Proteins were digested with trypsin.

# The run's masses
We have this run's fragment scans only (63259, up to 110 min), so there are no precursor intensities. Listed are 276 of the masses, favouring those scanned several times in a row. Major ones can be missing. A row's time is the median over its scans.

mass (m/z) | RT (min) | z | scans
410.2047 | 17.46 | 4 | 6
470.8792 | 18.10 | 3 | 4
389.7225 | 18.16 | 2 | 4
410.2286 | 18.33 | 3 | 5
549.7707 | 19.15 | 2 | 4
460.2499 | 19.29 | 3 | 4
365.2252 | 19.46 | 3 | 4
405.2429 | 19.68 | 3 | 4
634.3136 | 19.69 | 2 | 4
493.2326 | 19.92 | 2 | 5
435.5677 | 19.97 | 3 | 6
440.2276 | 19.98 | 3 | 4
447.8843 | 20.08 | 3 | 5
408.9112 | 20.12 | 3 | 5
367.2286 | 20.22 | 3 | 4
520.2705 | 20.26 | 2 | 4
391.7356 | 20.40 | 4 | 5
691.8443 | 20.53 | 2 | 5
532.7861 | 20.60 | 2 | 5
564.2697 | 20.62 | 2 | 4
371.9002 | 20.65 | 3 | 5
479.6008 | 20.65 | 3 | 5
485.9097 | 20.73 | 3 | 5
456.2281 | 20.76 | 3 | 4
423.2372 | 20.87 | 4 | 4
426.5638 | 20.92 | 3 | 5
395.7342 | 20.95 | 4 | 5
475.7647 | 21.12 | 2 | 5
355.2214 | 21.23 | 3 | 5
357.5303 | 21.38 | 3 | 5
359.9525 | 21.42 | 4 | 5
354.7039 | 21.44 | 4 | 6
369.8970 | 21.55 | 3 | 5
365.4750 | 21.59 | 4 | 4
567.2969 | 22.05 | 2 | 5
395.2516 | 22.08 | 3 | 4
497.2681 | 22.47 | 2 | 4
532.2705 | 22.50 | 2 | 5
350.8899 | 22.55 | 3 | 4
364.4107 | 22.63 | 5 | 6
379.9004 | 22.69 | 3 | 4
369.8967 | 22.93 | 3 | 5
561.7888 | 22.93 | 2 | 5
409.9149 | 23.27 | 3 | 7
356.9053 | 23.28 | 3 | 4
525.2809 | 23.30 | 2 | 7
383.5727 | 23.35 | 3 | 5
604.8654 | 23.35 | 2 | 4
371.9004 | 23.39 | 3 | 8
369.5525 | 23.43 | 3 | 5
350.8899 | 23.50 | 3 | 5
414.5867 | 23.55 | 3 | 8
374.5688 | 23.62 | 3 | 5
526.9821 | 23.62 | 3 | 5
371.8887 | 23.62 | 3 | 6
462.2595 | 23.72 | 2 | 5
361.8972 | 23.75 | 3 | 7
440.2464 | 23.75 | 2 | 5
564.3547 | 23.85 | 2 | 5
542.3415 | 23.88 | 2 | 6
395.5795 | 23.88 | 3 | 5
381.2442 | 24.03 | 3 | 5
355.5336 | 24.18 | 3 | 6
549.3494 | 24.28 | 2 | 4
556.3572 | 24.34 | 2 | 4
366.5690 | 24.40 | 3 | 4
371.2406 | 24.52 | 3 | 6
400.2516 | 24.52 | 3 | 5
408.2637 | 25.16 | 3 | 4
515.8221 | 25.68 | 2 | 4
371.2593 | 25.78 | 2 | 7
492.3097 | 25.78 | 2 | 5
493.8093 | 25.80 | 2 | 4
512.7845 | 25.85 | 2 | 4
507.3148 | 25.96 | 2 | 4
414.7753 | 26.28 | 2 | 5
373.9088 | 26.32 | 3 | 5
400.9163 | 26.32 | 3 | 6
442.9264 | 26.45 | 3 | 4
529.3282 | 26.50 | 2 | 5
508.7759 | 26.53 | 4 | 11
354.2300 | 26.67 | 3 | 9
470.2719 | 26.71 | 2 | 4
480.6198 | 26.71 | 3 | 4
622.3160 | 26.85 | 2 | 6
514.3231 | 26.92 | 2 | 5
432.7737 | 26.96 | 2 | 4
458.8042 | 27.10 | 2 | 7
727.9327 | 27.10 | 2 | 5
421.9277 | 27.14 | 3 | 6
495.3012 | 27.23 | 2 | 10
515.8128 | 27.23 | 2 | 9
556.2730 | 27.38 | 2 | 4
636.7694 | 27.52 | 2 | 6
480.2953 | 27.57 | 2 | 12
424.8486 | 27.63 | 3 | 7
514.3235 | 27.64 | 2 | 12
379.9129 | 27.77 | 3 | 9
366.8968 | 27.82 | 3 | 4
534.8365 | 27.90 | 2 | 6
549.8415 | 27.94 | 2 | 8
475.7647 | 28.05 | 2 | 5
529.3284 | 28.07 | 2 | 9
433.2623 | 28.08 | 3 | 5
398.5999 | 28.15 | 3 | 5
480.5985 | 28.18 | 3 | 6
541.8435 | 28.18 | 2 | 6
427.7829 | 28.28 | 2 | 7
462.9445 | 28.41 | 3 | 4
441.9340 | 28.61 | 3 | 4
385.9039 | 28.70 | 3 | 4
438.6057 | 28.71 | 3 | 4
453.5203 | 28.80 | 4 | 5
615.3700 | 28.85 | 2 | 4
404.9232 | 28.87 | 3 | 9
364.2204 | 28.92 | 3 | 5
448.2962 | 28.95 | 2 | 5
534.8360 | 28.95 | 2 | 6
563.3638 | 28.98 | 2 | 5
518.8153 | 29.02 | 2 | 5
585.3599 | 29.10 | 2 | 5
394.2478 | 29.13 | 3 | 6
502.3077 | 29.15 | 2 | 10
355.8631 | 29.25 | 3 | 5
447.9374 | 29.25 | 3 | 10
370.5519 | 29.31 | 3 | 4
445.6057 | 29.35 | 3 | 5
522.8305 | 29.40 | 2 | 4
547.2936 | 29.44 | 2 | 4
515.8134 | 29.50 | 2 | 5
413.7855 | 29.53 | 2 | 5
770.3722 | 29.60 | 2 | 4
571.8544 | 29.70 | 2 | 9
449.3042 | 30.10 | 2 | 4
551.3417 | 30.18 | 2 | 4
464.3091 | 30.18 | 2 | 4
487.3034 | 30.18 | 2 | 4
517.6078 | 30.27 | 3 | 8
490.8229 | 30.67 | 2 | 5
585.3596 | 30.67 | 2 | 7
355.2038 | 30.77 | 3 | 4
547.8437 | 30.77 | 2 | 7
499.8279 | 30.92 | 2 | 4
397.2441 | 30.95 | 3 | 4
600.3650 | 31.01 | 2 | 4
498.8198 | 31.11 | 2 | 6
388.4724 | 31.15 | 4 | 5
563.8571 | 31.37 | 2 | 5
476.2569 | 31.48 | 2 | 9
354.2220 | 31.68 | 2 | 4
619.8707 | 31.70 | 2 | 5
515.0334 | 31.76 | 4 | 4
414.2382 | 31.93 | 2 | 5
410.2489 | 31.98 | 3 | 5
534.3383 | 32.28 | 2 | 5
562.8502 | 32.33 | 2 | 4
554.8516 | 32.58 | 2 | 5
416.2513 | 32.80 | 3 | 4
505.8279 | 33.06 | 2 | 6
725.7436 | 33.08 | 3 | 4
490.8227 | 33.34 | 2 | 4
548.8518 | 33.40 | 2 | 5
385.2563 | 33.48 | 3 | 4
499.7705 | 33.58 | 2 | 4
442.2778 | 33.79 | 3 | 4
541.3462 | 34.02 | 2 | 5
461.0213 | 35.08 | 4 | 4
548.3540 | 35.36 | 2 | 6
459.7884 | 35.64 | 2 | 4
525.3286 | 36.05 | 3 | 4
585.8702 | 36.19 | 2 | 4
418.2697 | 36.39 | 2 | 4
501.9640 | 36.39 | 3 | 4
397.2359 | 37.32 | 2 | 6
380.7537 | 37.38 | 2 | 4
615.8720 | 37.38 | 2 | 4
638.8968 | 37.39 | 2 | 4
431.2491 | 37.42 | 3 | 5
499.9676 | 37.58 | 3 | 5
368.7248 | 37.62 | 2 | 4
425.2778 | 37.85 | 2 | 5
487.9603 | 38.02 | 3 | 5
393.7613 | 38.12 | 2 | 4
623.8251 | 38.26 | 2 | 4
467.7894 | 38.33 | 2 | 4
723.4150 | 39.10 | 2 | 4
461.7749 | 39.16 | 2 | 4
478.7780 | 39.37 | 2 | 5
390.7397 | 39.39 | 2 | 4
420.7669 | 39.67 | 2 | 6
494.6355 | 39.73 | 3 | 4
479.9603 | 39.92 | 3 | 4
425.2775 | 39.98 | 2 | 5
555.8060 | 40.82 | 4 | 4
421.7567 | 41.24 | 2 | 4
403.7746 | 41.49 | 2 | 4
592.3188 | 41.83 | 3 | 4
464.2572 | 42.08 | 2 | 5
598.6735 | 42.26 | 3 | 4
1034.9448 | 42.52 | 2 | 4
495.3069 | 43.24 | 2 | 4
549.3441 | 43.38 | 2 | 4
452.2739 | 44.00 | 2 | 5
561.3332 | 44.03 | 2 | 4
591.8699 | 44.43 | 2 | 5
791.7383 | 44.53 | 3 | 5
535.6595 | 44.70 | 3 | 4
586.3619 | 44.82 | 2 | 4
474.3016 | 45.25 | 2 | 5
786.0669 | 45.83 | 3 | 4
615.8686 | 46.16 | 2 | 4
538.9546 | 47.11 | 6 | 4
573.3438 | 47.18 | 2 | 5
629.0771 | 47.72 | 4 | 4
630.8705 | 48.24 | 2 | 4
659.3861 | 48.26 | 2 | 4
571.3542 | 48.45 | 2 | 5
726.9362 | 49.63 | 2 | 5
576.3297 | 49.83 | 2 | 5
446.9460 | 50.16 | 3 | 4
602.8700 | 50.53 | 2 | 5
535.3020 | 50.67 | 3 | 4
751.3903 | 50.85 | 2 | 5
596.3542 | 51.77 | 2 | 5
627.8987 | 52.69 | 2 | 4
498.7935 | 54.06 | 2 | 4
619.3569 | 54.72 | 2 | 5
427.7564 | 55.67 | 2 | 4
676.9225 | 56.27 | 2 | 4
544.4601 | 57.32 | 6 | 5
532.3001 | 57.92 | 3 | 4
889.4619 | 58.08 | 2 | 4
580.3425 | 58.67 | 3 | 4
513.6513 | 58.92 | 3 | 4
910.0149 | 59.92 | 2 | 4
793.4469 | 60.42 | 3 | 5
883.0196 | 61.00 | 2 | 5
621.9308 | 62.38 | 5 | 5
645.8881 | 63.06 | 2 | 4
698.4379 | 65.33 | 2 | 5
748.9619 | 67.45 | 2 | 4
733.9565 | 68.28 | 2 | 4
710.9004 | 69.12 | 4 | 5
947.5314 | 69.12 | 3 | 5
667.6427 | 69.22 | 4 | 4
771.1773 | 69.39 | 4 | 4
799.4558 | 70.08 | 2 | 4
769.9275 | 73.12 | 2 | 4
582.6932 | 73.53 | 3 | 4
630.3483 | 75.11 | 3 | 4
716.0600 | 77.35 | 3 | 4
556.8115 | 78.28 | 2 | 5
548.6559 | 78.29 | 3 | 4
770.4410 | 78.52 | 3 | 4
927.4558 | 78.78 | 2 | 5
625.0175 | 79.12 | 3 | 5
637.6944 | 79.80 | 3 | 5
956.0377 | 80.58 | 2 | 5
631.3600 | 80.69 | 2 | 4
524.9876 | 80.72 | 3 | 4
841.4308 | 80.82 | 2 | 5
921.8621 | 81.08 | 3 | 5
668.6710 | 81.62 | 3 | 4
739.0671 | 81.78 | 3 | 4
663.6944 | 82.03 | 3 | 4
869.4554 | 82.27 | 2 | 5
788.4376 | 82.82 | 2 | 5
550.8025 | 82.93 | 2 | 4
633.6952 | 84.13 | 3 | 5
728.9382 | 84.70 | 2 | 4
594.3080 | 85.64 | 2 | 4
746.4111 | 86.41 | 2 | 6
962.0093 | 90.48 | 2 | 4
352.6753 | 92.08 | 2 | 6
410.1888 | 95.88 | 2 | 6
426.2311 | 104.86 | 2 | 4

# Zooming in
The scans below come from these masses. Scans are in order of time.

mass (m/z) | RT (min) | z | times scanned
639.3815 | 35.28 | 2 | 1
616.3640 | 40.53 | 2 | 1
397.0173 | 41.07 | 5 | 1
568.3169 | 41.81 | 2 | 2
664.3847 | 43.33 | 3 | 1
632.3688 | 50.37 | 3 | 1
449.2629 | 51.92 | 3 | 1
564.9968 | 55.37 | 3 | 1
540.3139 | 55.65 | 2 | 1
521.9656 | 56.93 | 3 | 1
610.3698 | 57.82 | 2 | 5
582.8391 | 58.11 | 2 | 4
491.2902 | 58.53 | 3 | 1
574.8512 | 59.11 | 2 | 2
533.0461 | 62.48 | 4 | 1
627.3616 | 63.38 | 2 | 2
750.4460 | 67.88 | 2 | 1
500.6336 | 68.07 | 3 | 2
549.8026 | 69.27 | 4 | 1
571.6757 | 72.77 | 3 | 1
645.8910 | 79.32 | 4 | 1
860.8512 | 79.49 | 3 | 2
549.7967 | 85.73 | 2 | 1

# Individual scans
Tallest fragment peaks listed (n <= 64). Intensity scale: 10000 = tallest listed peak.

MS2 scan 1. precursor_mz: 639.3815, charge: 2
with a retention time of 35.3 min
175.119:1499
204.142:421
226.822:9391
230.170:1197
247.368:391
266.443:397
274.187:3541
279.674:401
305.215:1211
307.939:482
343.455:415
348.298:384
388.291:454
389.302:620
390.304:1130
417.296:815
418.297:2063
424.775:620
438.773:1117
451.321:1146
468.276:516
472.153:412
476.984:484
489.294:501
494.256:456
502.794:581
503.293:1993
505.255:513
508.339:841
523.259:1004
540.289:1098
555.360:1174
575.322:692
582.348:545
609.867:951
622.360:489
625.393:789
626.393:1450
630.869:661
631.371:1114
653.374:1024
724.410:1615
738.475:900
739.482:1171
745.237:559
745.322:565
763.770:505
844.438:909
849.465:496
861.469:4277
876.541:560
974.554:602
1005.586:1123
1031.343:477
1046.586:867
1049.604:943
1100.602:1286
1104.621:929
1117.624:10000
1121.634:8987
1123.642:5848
Possible sequences: none found

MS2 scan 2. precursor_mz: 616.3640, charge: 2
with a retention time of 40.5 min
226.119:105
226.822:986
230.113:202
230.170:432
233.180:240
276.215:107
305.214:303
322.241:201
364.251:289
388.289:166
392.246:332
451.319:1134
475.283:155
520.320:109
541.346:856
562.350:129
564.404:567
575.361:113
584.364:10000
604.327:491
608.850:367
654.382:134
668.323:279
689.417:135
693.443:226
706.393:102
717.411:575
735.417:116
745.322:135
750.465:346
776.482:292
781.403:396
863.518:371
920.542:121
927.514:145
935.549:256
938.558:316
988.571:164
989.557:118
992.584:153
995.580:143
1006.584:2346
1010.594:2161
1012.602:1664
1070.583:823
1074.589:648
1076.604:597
Possible sequences:
1. [Acetyl]-SNVPVELK[TMTpro] (35%)
Peak identities:
| m/z | ion |
|---|---|
| 305.214 | cleaved tag |
| 451.319 | y1 |
| 564.404 | y2 |
| 668.323 | b6 |
| 693.443 | y3 |
| 781.403 | b7 |

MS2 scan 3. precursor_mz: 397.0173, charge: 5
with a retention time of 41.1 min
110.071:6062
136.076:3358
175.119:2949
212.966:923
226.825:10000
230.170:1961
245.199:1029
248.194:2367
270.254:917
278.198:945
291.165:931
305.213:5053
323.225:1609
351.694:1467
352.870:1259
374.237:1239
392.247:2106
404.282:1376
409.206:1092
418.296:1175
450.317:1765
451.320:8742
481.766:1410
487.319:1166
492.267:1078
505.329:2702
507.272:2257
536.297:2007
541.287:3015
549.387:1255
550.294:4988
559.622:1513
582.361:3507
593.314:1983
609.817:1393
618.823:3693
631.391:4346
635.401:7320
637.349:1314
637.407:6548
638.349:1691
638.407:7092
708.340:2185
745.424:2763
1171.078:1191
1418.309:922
Possible sequences:
1. [TMTpro]-SDALRDHHYMK[TMTpro] (99%)
Peak identities:
| m/z | ion |
|---|---|
| 110.071 | Imm-H |
| 136.076 | Imm-Y |
| 305.213 | cleaved tag |
| 392.247 | b1 |
| 451.320 | y1 |
| 481.766 | b6++ |
| 492.267 | y9+++ |
| 507.272 | b2 |
| 541.287 | b7-H2O++ |
| 550.294 | b7++ |
| 582.361 | y2 |
| 609.817 | b8-H2O++ |
| 618.823 | b8++ |
| 745.424 | y3 |

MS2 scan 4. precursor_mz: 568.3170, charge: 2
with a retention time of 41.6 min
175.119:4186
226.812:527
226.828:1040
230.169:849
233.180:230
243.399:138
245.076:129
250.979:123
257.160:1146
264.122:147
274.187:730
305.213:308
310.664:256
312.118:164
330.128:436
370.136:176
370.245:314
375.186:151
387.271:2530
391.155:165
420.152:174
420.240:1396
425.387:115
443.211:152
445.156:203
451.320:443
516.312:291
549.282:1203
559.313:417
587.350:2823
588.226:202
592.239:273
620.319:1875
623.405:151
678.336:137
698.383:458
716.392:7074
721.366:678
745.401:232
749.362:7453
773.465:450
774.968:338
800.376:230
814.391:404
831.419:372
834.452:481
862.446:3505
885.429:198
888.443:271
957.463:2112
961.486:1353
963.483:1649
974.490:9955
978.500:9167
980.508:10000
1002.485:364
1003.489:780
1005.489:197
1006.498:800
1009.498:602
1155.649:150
Possible sequences:
1. [TMTpro]-DEAEIVR (99%)
Peak identities:
| m/z | ion |
|---|---|
| 175.119 | y1 |
| 257.160 | y2-NH3 |
| 274.187 | y2 |
| 305.213 | cleaved tag |
| 312.118 | internal-EAE-H2O |
| 330.128 | internal-EAE |
| 370.245 | y3-NH3 |
| 387.271 | y3 |
| 420.240 | b1 |
| 443.211 | internal-EAEI |
| 516.312 | y4 |
| 549.282 | b2 |
| 559.313 | prec-H2O++ |
| 587.350 | y5 |
| 620.319 | b3 |
| 698.383 | y6-H2O |
| 716.392 | y6 |
| 721.366 | a4 |
| 749.362 | b4 |
| 834.452 | a5 |
| 862.446 | b5 |

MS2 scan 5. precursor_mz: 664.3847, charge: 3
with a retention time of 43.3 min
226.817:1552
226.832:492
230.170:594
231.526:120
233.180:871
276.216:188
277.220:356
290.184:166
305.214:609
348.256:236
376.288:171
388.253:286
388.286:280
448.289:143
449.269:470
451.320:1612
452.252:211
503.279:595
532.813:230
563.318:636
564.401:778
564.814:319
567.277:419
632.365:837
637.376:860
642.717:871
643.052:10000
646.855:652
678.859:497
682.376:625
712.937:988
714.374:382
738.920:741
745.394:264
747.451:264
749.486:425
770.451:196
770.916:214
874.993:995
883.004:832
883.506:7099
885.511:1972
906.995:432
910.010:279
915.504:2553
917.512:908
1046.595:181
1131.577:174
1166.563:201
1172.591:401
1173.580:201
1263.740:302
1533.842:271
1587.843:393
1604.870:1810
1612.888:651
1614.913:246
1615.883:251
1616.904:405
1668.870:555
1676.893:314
Possible sequences:
1. [TMTpro]-M[Oxidation]DK[TMTpro]ENNALK[TMTpro] (90%)
Peak identities:
| m/z | ion |
|---|---|
| 305.214 | cleaved tag |
| 451.320 | y1 |
| 452.252 | b1 |
| 503.279 | b2-CH4SO |
| 564.401 | y2 |
| 564.814 | b4++ |
| 567.277 | b2 |
| 643.052 | prec-CH4SO+++ |
| 678.859 | b6++ |
| 712.937 | y7++ |
| 714.374 | b7++ |
| 749.486 | y4 |
| 770.451 | y8++ |
| 770.916 | b8++ |

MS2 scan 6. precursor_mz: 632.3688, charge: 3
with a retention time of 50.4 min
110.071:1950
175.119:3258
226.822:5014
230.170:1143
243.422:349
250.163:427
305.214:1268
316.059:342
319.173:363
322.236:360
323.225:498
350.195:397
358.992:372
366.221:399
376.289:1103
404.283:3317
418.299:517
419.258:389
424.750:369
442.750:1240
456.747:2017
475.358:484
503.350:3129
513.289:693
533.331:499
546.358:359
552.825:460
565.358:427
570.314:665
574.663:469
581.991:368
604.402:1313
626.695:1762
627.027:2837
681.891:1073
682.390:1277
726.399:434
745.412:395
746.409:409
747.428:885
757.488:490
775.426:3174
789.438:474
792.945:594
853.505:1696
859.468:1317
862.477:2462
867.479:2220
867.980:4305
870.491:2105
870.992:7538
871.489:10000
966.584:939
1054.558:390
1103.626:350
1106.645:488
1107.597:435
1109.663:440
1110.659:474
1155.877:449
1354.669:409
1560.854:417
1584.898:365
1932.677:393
Possible sequences:
1. [TMTpro]-VEGGQHLNVNVLRR (99%)
Peak identities:
| m/z | ion |
|---|---|
| 110.071 | Imm-H |
| 175.119 | y1 |
| 305.214 | cleaved tag |
| 376.289 | a1 |
| 404.283 | b1 |
| 456.747 | b6++ |
| 513.289 | b7++ |
| 533.331 | b2 |
| 570.314 | b8++ |
| 626.695 | prec-NH3+++ |
| 627.027 | prec-NH3+++ M+1 |
| 681.891 | y12++ |
| 682.390 | y12++ M+1 |
| 726.399 | b11++ |
| 746.409 | y13++ |
| 747.428 | a5 |
| 775.426 | b5 |
| 853.505 | y7-NH3 |
| 966.584 | y8-NH3 |

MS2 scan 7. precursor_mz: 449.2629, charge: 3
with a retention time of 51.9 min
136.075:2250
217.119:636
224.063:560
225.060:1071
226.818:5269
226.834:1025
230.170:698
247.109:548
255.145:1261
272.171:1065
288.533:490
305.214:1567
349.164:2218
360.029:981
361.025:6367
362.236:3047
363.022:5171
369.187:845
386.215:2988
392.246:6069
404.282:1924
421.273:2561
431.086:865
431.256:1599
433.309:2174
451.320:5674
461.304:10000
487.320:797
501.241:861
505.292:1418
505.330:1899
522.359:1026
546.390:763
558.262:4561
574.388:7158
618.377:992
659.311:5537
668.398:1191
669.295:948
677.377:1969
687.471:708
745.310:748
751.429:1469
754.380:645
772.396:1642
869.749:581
Possible sequences:
1. [TMTpro]-GVILTGDNPR (99%)
Peak identities:
| m/z | ion |
|---|---|
| 255.145 | y2-NH3 |
| 272.171 | y2 |
| 305.214 | cleaved tag |
| 362.236 | b1 |
| 369.187 | y3-NH3 |
| 386.215 | y3 |
| 433.309 | a2 |
| 461.304 | b2 |
| 501.241 | y4 |
| 546.390 | a3 |
| 558.262 | y5 |
| 574.388 | b3 |
| 659.311 | y6 |
| 687.471 | b4 |
| 754.380 | y7-H2O |
| 772.396 | y7 |

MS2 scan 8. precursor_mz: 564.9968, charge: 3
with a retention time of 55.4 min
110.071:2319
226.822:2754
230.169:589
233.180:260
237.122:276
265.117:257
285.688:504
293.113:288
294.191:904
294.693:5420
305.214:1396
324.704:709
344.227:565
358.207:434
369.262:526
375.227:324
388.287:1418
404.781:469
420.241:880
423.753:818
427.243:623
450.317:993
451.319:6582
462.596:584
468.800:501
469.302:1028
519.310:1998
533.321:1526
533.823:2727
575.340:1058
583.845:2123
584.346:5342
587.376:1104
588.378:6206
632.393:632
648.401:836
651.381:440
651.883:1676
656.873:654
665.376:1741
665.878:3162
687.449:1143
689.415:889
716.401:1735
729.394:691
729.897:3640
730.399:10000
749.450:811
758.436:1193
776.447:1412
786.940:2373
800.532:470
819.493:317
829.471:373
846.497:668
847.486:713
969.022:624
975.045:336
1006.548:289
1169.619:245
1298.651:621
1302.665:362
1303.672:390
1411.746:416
Possible sequences:
1. [TMTpro]-DVLGSAPTGT[Dehydrated]GK[TMTpro] (80%)
2. [TMTpro]-DVLGSAPT[Dehydrated]GTGK[TMTpro] (10%)
Positional isomers that this scan does not fully resolve.
Peak identities under the best match:
| m/z | ion |
|---|---|
| 305.214 | cleaved tag |
| 324.704 | y4++ |
| 375.227 | y5++ |
| 420.241 | b1 |
| 423.753 | y6++ |
| 451.319 | y1 |
| 519.310 | b2 |
| 632.393 | b3 |
| 648.401 | y4 |
| 689.415 | b4 |
| 749.450 | y5 |
| 758.436 | b5-H2O |
| 776.447 | b5 |
| 819.493 | a6 |
| 829.471 | b6-H2O |
| 846.497 | y6 |
| 847.486 | b6 |

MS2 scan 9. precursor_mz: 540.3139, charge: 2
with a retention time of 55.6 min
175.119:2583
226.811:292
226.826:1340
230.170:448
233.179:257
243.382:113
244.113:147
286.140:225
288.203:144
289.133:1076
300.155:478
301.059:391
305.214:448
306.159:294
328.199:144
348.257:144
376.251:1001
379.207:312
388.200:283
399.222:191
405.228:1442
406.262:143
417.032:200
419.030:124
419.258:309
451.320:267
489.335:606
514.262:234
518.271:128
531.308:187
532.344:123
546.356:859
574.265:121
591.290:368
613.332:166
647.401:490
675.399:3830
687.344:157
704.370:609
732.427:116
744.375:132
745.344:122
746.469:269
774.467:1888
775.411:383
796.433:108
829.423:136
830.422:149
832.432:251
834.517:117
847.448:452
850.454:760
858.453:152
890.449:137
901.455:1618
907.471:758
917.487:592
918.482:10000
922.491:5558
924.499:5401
Possible sequences:
1. [TMTpro]-ALGEVMR (99%)
Peak identities:
| m/z | ion |
|---|---|
| 175.119 | y1 |
| 286.140 | internal-GEV |
| 289.133 | y2-NH3 |
| 300.155 | internal-LGE |
| 305.214 | cleaved tag |
| 306.159 | y2 |
| 348.257 | a1 |
| 376.251 | b1 |
| 388.200 | y3-NH3 |
| 399.222 | internal-LGEV |
| 405.228 | y3 |
| 489.335 | b2 |
| 531.308 | prec-H2O++ |
| 546.356 | b3 |
| 574.265 | y5-NH3 |
| 591.290 | y5 |
| 647.401 | a4 |
| 675.399 | b4 |
| 687.344 | y6-NH3 |
| 704.370 | y6 |
| 746.469 | a5 |
| 774.467 | b5 |

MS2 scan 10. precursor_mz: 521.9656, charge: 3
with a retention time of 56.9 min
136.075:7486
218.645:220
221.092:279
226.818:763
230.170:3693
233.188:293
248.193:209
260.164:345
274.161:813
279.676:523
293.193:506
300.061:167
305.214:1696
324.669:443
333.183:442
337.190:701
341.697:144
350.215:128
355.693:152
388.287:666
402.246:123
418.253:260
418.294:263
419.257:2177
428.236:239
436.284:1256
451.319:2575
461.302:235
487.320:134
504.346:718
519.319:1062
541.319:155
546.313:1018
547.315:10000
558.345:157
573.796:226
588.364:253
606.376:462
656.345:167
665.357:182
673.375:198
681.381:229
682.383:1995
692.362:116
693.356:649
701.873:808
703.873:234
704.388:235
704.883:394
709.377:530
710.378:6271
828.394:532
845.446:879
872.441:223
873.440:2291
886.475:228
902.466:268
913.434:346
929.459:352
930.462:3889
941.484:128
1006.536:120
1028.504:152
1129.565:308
Possible sequences:
1. [TMTpro]-ITSLGDDLNRR (90%)
Peak identities:
| m/z | ion |
|---|---|
| 279.676 | y4++ |
| 305.214 | cleaved tag |
| 337.190 | y5++ |
| 418.294 | b1 |
| 428.236 | y3-NH3 |
| 541.319 | y4-NH3 |
| 558.345 | y4 |
| 573.796 | y10++ |
| 588.364 | b3-H2O |
| 606.376 | b3 |
| 656.345 | y5-NH3 |
| 673.375 | y5 |
| 828.394 | y7-NH3 |
| 941.484 | y8-NH3 |
| 1006.536 | b7 |
| 1028.504 | y9-NH3 |
| 1129.565 | y10-NH3 |

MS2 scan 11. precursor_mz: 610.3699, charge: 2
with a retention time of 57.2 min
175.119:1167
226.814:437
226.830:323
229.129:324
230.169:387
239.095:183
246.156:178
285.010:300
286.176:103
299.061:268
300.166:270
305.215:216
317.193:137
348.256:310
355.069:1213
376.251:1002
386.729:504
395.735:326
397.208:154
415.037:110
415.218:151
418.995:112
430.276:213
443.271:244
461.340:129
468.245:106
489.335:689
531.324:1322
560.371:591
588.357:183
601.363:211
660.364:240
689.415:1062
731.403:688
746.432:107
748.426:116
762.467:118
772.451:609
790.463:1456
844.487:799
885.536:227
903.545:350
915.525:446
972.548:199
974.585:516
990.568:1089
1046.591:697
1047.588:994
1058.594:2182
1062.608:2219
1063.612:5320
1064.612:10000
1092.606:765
Possible sequences:
1. [TMTpro]-AIAETLAAR (99%)
Peak identities:
| m/z | ion |
|---|---|
| 175.119 | y1 |
| 229.129 | y2-NH3 |
| 246.156 | y2 |
| 286.176 | internal-TLA |
| 300.166 | y3-NH3 |
| 305.215 | cleaved tag |
| 317.193 | y3 |
| 348.256 | a1 |
| 376.251 | b1 |
| 415.218 | internal-IAET |
| 430.276 | y4 |
| 461.340 | a2 |
| 489.335 | b2 |
| 531.324 | y5 |
| 560.371 | b3 |
| 601.363 | prec-H2O++ |
| 660.364 | y6 |
| 689.415 | b4 |
| 731.403 | y7 |
| 762.467 | a5 |
| 772.451 | b5-H2O |
| 790.463 | b5 |
| 844.487 | y8 |
| 885.536 | b6-H2O |
| 903.545 | b6 |
| 974.585 | b7 |

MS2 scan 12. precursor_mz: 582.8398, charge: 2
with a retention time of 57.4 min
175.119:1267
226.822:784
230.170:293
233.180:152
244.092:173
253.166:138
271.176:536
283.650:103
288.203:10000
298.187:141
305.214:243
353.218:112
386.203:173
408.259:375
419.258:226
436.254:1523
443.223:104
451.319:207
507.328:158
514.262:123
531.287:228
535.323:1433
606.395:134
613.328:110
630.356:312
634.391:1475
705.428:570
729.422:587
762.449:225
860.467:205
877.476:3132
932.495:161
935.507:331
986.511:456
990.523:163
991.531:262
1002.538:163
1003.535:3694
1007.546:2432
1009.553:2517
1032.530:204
Possible sequences:
1. [TMTpro]-MVVAGDLR (99%)
Peak identities:
| m/z | ion |
|---|---|
| 175.119 | y1 |
| 244.092 | internal-AGD |
| 271.176 | y2-NH3 |
| 288.203 | y2 |
| 305.214 | cleaved tag |
| 386.203 | y3-NH3 |
| 408.259 | a1 |
| 436.254 | b1 |
| 443.223 | y4-NH3 |
| 507.328 | a2 |
| 514.262 | y5-NH3 |
| 531.287 | y5 |
| 535.323 | b2 |
| 606.395 | a3 |
| 613.328 | y6-NH3 |
| 630.356 | y6 |
| 634.391 | b3 |
| 705.428 | b4 |
| 729.422 | y7 |
| 762.449 | b5 |
| 877.476 | b6 |

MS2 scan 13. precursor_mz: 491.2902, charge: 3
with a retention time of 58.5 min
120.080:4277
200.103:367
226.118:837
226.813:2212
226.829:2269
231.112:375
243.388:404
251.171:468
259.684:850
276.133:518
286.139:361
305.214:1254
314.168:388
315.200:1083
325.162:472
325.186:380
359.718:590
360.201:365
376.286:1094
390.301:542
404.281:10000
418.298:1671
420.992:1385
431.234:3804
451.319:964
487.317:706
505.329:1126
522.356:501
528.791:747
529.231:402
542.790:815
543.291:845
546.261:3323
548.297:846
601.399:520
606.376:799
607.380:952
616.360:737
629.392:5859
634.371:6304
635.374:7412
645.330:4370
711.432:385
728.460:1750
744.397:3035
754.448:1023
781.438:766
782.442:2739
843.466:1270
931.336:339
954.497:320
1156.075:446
Possible sequences:
1. [TMTpro]-VPQVVVDAQGR (99%)
Peak identities:
| m/z | ion |
|---|---|
| 200.103 | internal-AQ |
| 226.118 | internal-PQ |
| 286.139 | internal-VDA |
| 305.214 | cleaved tag |
| 314.168 | internal-VVD |
| 325.186 | internal-PQV |
| 360.201 | y3 |
| 376.286 | a1 |
| 404.281 | b1 |
| 431.234 | y4 |
| 529.231 | y5-NH3 |
| 546.261 | y5 |
| 601.399 | a3 |
| 629.392 | b3 |
| 645.330 | y6 |
| 711.432 | b4-NH3 |
| 728.460 | b4 |
| 744.397 | y7 |
| 843.466 | y8 |
| 954.497 | y9-NH3 |

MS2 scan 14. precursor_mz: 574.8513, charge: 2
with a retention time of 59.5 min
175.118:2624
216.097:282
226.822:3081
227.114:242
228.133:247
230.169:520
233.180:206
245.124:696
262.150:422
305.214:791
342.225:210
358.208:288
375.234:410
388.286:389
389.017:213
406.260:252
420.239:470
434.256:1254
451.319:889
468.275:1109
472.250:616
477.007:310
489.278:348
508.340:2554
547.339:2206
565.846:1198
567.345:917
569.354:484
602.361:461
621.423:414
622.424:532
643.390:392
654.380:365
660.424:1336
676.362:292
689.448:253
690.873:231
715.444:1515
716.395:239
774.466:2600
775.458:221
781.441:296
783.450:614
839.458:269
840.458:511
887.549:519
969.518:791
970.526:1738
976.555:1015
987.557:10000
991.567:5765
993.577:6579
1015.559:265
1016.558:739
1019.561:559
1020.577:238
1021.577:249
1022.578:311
Possible sequences:
1. [TMTpro]-EIINLSR (99%)
Peak identities:
| m/z | ion |
|---|---|
| 175.118 | y1 |
| 245.124 | y2-NH3 |
| 262.150 | y2 |
| 305.214 | cleaved tag |
| 358.208 | y3-NH3 |
| 375.234 | y3 |
| 406.260 | a1 |
| 434.256 | b1 |
| 472.250 | y4-NH3 |
| 489.278 | y4 |
| 547.339 | b2 |
| 565.846 | prec-H2O++ |
| 602.361 | y5 |
| 660.424 | b3 |
| 715.444 | y6 |
| 774.466 | b4 |
| 887.549 | b5 |

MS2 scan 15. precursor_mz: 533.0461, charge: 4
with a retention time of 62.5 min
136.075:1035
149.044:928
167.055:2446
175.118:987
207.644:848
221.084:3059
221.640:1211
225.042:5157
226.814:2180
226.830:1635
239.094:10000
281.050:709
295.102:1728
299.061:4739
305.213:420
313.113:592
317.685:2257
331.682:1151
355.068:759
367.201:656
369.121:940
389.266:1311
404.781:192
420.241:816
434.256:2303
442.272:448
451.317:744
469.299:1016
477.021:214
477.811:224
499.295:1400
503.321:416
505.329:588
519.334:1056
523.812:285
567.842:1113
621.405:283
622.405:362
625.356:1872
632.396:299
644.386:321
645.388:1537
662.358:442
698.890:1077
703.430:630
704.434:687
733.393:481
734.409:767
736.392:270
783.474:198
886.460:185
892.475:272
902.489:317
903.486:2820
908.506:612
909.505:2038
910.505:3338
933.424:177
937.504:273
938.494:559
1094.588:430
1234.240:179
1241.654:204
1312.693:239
Possible sequences:
1. [TMTpro]-HGYAFN[Deamidated]ELDLGK[TMTpro]R (99%)
Peak identities:
| m/z | ion |
|---|---|
| 136.075 | Imm-Y |
| 175.118 | y1 |
| 221.640 | b1++ |
| 305.213 | cleaved tag |
| 331.682 | b3++ |
| 367.201 | b4++ |
| 389.266 | y4++ |
| 442.272 | b1 |
| 499.295 | b2 |
| 503.321 | y6++ |
| 567.842 | y7++ |
| 625.356 | y8++ |
| 662.358 | b3 |
| 698.890 | y9++ |
| 733.393 | b4 |
| 734.409 | y10++ |

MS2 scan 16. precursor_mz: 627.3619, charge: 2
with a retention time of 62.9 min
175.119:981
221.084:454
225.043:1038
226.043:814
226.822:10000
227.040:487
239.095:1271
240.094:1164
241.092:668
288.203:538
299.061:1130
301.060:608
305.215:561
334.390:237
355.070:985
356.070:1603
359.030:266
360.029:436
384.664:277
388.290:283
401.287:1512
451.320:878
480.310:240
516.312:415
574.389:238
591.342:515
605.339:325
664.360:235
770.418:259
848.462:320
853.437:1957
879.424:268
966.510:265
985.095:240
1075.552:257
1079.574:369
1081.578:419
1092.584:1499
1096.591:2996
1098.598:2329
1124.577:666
Possible sequences:
1. [TMTpro]-TGQFDIIR (99%)
Peak identities:
| m/z | ion |
|---|---|
| 175.119 | y1 |
| 288.203 | y2 |
| 305.215 | cleaved tag |
| 401.287 | y3 |
| 516.312 | y4 |
| 591.342 | b3 |
| 848.462 | y7 |
| 853.437 | b5 |

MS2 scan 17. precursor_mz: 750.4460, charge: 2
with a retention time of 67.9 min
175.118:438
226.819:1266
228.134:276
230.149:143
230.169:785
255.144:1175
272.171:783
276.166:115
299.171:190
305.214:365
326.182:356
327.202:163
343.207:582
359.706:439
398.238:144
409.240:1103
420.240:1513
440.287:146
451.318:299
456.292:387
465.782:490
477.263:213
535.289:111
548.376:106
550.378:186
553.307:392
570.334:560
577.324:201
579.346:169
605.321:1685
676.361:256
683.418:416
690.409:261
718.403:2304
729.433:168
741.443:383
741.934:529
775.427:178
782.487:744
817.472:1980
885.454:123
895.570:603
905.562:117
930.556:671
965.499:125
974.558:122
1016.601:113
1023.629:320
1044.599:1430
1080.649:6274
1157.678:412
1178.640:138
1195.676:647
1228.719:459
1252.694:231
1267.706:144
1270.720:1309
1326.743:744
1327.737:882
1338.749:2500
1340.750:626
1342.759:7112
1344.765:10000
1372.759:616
Possible sequences:
1. [TMTpro]-DGQIVLNIAPR (99%)
Peak identities:
| m/z | ion |
|---|---|
| 175.118 | y1 |
| 228.134 | internal-LN |
| 255.144 | y2-NH3 |
| 272.171 | y2 |
| 299.171 | internal-GQI |
| 305.214 | cleaved tag |
| 326.182 | y3-NH3 |
| 327.202 | internal-VLN |
| 343.207 | y3 |
| 398.238 | internal-GQIV |
| 420.240 | b1 |
| 440.287 | internal-IVLN |
| 456.292 | y4 |
| 477.263 | b2 |
| 553.307 | y5-NH3 |
| 570.334 | y5 |
| 577.324 | a3 |
| 605.321 | b3 |
| 683.418 | y6 |
| 690.409 | a4 |
| 718.403 | b4 |
| 741.443 | prec-H2O++ |
| 741.934 | prec-NH3++ |
| 782.487 | y7 |
| 817.472 | b5 |
| 895.570 | y8 |
| 930.556 | b6 |
| 1016.601 | a7 |
| 1023.629 | y9 |
| 1044.599 | b7 |
| 1080.649 | y10 |
| 1157.678 | b8 |
| 1228.719 | b9 |

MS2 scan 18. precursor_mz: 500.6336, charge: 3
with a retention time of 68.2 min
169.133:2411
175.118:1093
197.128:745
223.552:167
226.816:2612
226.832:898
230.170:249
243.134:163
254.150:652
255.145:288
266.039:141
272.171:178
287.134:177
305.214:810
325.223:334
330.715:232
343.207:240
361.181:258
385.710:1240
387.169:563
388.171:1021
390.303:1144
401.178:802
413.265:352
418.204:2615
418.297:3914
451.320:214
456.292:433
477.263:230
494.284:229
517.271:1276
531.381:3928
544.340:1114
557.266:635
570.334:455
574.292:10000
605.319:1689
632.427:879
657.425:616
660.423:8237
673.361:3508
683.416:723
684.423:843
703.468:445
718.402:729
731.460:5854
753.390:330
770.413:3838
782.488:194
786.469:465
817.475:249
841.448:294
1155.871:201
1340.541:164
The same neutral mass as scan 17, at another charge and at about the same time. Shared peaks include scan 17's b5, y1, y2, y3, y4, y5, y6 and y7.
Possible sequences:
1. [TMTpro]-DGQIVLNIAPR (90%)
Peak identities:
| m/z | ion |
|---|---|
| 175.118 | y1 |
| 255.145 | y2-NH3 |
| 272.171 | y2 |
| 305.214 | cleaved tag |
| 343.207 | y3 |
| 456.292 | y4 |
| 477.263 | b2 |
| 570.334 | y5 |
| 605.319 | b3 |
| 683.416 | y6 |
| 718.402 | b4 |
| 782.488 | y7 |
| 817.475 | b5 |
Looks chimeric with: [TMTpro]-LLEAPVGVGGER/3 at m/z 500.96, with y3 361.181, y4 418.204, y5 517.271, b2 531.381, y6 574.292, b3 660.423, y7 673.361, b4 731.460, y8 770.413, y9 841.448

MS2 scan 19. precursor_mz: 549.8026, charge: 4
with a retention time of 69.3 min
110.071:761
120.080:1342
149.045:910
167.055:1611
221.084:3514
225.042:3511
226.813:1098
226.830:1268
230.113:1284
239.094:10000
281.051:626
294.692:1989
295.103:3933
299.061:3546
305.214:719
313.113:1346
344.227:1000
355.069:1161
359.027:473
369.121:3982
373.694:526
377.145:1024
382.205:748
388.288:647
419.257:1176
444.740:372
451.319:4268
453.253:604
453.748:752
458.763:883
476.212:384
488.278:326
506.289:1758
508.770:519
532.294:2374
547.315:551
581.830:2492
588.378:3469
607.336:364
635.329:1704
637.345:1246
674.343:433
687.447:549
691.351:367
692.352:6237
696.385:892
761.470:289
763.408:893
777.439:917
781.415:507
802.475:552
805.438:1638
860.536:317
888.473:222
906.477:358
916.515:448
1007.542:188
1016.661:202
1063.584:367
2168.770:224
Possible sequences:
1. [TMTpro]-NSEGLTQVFNDVHK[TMTpro] (99%)
Peak identities:
| m/z | ion |
|---|---|
| 110.071 | Imm-H |
| 120.080 | Imm-F |
| 230.113 | internal-TQ |
| 294.692 | y2++ |
| 305.214 | cleaved tag |
| 344.227 | y3++ |
| 377.145 | internal-FND |
| 419.257 | b1 |
| 451.319 | y1 |
| 458.763 | y5++ |
| 476.212 | internal-VFND |
| 488.278 | b2-H2O |
| 506.289 | b2 |
| 532.294 | y6++ |
| 581.830 | y7++ |
| 588.378 | y2 |
| 607.336 | a3 |
| 635.329 | b3 |
| 637.345 | y8-NH3++ |
| 674.343 | b4-H2O |
| 687.447 | y3 |
| 692.352 | b4 |
| 696.385 | y9++ |
| 777.439 | a5 |
| 802.475 | y4 |
| 805.438 | b5 |
| 888.473 | b6-H2O |
| 906.477 | b6 |
| 916.515 | y5 |
| 1063.584 | y6 |

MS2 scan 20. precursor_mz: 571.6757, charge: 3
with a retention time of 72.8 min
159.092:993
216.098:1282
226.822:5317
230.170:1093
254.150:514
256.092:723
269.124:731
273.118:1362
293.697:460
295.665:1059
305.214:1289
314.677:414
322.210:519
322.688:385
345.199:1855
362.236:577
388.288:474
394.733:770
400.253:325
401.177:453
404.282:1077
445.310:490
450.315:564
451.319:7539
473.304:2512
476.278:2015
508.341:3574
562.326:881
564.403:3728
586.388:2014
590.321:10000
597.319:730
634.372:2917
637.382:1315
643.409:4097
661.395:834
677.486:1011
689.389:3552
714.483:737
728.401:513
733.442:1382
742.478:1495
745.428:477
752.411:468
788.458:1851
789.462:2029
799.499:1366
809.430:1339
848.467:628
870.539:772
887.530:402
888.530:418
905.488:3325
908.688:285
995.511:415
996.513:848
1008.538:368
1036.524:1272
Possible sequences:
1. [TMTpro]-VTEVN[Deamidated]GMLIK[TMTpro] (99%)
Peak identities:
| m/z | ion |
|---|---|
| 305.214 | cleaved tag |
| 404.282 | b1 |
| 451.319 | y1 |
| 564.403 | y2 |
| 634.372 | b3 |
| 677.486 | y3 |
| 733.442 | b4 |
| 848.467 | b5 |
| 905.488 | b6 |
| 1008.538 | a7 |
| 1036.524 | b7 |

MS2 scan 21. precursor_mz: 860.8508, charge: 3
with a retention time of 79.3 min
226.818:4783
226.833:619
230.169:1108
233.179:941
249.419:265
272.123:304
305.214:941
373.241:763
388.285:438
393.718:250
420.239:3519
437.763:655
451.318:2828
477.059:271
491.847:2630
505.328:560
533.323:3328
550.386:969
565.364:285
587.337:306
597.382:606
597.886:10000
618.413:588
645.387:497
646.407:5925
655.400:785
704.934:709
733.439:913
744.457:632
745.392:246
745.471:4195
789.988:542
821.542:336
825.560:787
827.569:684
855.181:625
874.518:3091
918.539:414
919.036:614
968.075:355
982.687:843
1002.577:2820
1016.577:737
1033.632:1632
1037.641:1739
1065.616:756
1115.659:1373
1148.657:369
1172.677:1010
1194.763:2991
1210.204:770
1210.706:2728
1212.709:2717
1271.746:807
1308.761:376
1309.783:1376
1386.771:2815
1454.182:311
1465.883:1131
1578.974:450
Possible sequences:
1. [TMTpro]-DIIVEQLGVDPDK[TMTpro]VK[TMTpro] (99%)
Peak identities:
| m/z | ion |
|---|---|
| 272.123 | internal-GVD |
| 305.214 | cleaved tag |
| 420.239 | b1 |
| 451.318 | y1 |
| 491.847 | y3++ |
| 505.328 | a2 |
| 533.323 | b2 |
| 550.386 | y2 |
| 597.886 | y5++ |
| 618.413 | a3 |
| 645.387 | internal-PDK[TMTpro] |
| 646.407 | b3 |
| 655.400 | y6++ |
| 704.934 | y7++ |
| 733.439 | y8++ |
| 744.457 | internal-PDK[TMTpro]V |
| 745.471 | b4 |
| 789.988 | y9++ |
| 855.181 | prec-NH3+++ |
| 874.518 | b5 |
| 918.539 | y11++ |
| 919.036 | y11++ M+1 |
| 968.075 | y12++ |
| 982.687 | y3 |
| 1002.577 | b6 |
| 1065.616 | b14++ |
| 1115.659 | b7 |
| 1172.677 | b8 |
| 1194.763 | y5 |
| 1271.746 | b9 |
| 1309.783 | y6 |
| 1386.771 | b10 |
| 1465.883 | y8 |
| 1578.974 | y9 |

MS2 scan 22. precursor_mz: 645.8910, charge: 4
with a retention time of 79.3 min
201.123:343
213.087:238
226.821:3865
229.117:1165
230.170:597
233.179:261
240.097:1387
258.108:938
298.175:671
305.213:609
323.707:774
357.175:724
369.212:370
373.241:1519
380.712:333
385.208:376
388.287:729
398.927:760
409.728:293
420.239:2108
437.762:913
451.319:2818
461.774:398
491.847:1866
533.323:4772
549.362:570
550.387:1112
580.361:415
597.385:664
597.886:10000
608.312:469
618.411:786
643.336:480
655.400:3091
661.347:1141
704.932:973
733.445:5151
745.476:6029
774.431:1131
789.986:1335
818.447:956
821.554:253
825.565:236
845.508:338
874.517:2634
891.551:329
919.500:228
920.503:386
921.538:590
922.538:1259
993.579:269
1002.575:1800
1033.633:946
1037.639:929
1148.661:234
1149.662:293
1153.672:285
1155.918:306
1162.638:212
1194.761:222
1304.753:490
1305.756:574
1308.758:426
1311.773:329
Same neutral mass as scan 21, in a different charge state and at about the same time. Recurring here: that scan's y2, y3++, y5, y5++, y6++, y7++, y8++ and y9++.
Possible sequences:
1. [TMTpro]-DIIVEQLGVDPDK[TMTpro]VK[TMTpro] (99%)
Peak identities:
| m/z | ion |
|---|---|
| 201.123 | internal-VE-CO |
| 213.087 | internal-DP |
| 229.117 | internal-VE |
| 240.097 | internal-EQ-H2O |
| 258.108 | internal-EQ |
| 305.213 | cleaved tag |
| 357.175 | internal-VEQ |
| 385.208 | internal-LGVD |
| 398.927 | y5+++ |
| 420.239 | b1 |
| 451.319 | y1 |
| 491.847 | y3++ |
| 533.323 | b2 |
| 549.362 | y4++ |
| 550.387 | y2 |
| 597.886 | y5++ |
| 618.411 | a3 |
| 655.400 | y6++ |
| 704.932 | y7++ |
| 733.445 | y8++ |
| 745.476 | b4 |
| 789.986 | y9++ |
| 845.508 | y10-NH3++ |
| 874.517 | b5 |
| 1002.575 | b6 |
| 1194.761 | y5 |

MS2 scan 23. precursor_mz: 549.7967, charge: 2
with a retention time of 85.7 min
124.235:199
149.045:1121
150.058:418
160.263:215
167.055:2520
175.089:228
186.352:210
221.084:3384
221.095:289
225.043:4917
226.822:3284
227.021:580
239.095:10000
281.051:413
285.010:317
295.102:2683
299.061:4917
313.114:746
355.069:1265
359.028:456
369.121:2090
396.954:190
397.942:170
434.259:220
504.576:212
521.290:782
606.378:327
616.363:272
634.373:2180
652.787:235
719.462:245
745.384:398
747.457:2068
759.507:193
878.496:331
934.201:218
Possible sequences:
1. [TMTpro]-ESLLMAM (85%)
Peak identities:
| m/z | ion |
|---|---|
| 150.058 | y1 |
| 221.095 | y2 |
| 434.259 | b1 |
| 521.290 | b2 |
| 606.378 | a3 |
| 616.363 | b3-H2O |
| 634.373 | b3 |
| 719.462 | a4 |
| 747.457 | b4 |
| 878.496 | b5 |

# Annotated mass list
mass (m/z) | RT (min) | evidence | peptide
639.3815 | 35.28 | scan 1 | unknown
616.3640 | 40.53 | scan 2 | [Acetyl]-SNVPVELK[TMTpro] (only a guess)
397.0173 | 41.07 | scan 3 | [TMTpro]-SDALRDHHYMK[TMTpro]
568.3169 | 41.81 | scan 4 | [TMTpro]-DEAEIVR
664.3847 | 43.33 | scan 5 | [TMTpro]-M[Oxidation]DK[TMTpro]ENNALK[TMTpro]
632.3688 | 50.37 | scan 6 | [TMTpro]-VEGGQHLNVNVLRR
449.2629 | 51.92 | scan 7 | [TMTpro]-GVILTGDNPR
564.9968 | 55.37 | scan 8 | [TMTpro]-DVLGSAPTGT[Dehydrated]GK[TMTpro] (site uncertain)
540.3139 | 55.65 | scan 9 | [TMTpro]-ALGEVMR
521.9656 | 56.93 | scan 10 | [TMTpro]-ITSLGDDLNRR
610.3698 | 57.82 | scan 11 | [TMTpro]-AIAETLAAR
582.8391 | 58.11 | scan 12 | [TMTpro]-MVVAGDLR
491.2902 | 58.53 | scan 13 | [TMTpro]-VPQVVVDAQGR
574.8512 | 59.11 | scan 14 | [TMTpro]-EIINLSR
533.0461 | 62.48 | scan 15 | [TMTpro]-HGYAFN[Deamidated]ELDLGK[TMTpro]R
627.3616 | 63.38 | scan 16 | [TMTpro]-TGQFDIIR
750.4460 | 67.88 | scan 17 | [TMTpro]-DGQIVLNIAPR
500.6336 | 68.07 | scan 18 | [TMTpro]-DGQIVLNIAPR
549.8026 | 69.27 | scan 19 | [TMTpro]-NSEGLTQVFNDVHK[TMTpro]
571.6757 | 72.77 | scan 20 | [TMTpro]-VTEVN[Deamidated]GMLIK[TMTpro]
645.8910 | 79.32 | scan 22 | [TMTpro]-DIIVEQLGVDPDK[TMTpro]VK[TMTpro]
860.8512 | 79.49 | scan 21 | [TMTpro]-DIIVEQLGVDPDK[TMTpro]VK[TMTpro]
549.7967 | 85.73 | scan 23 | [TMTpro]-ESLLMAM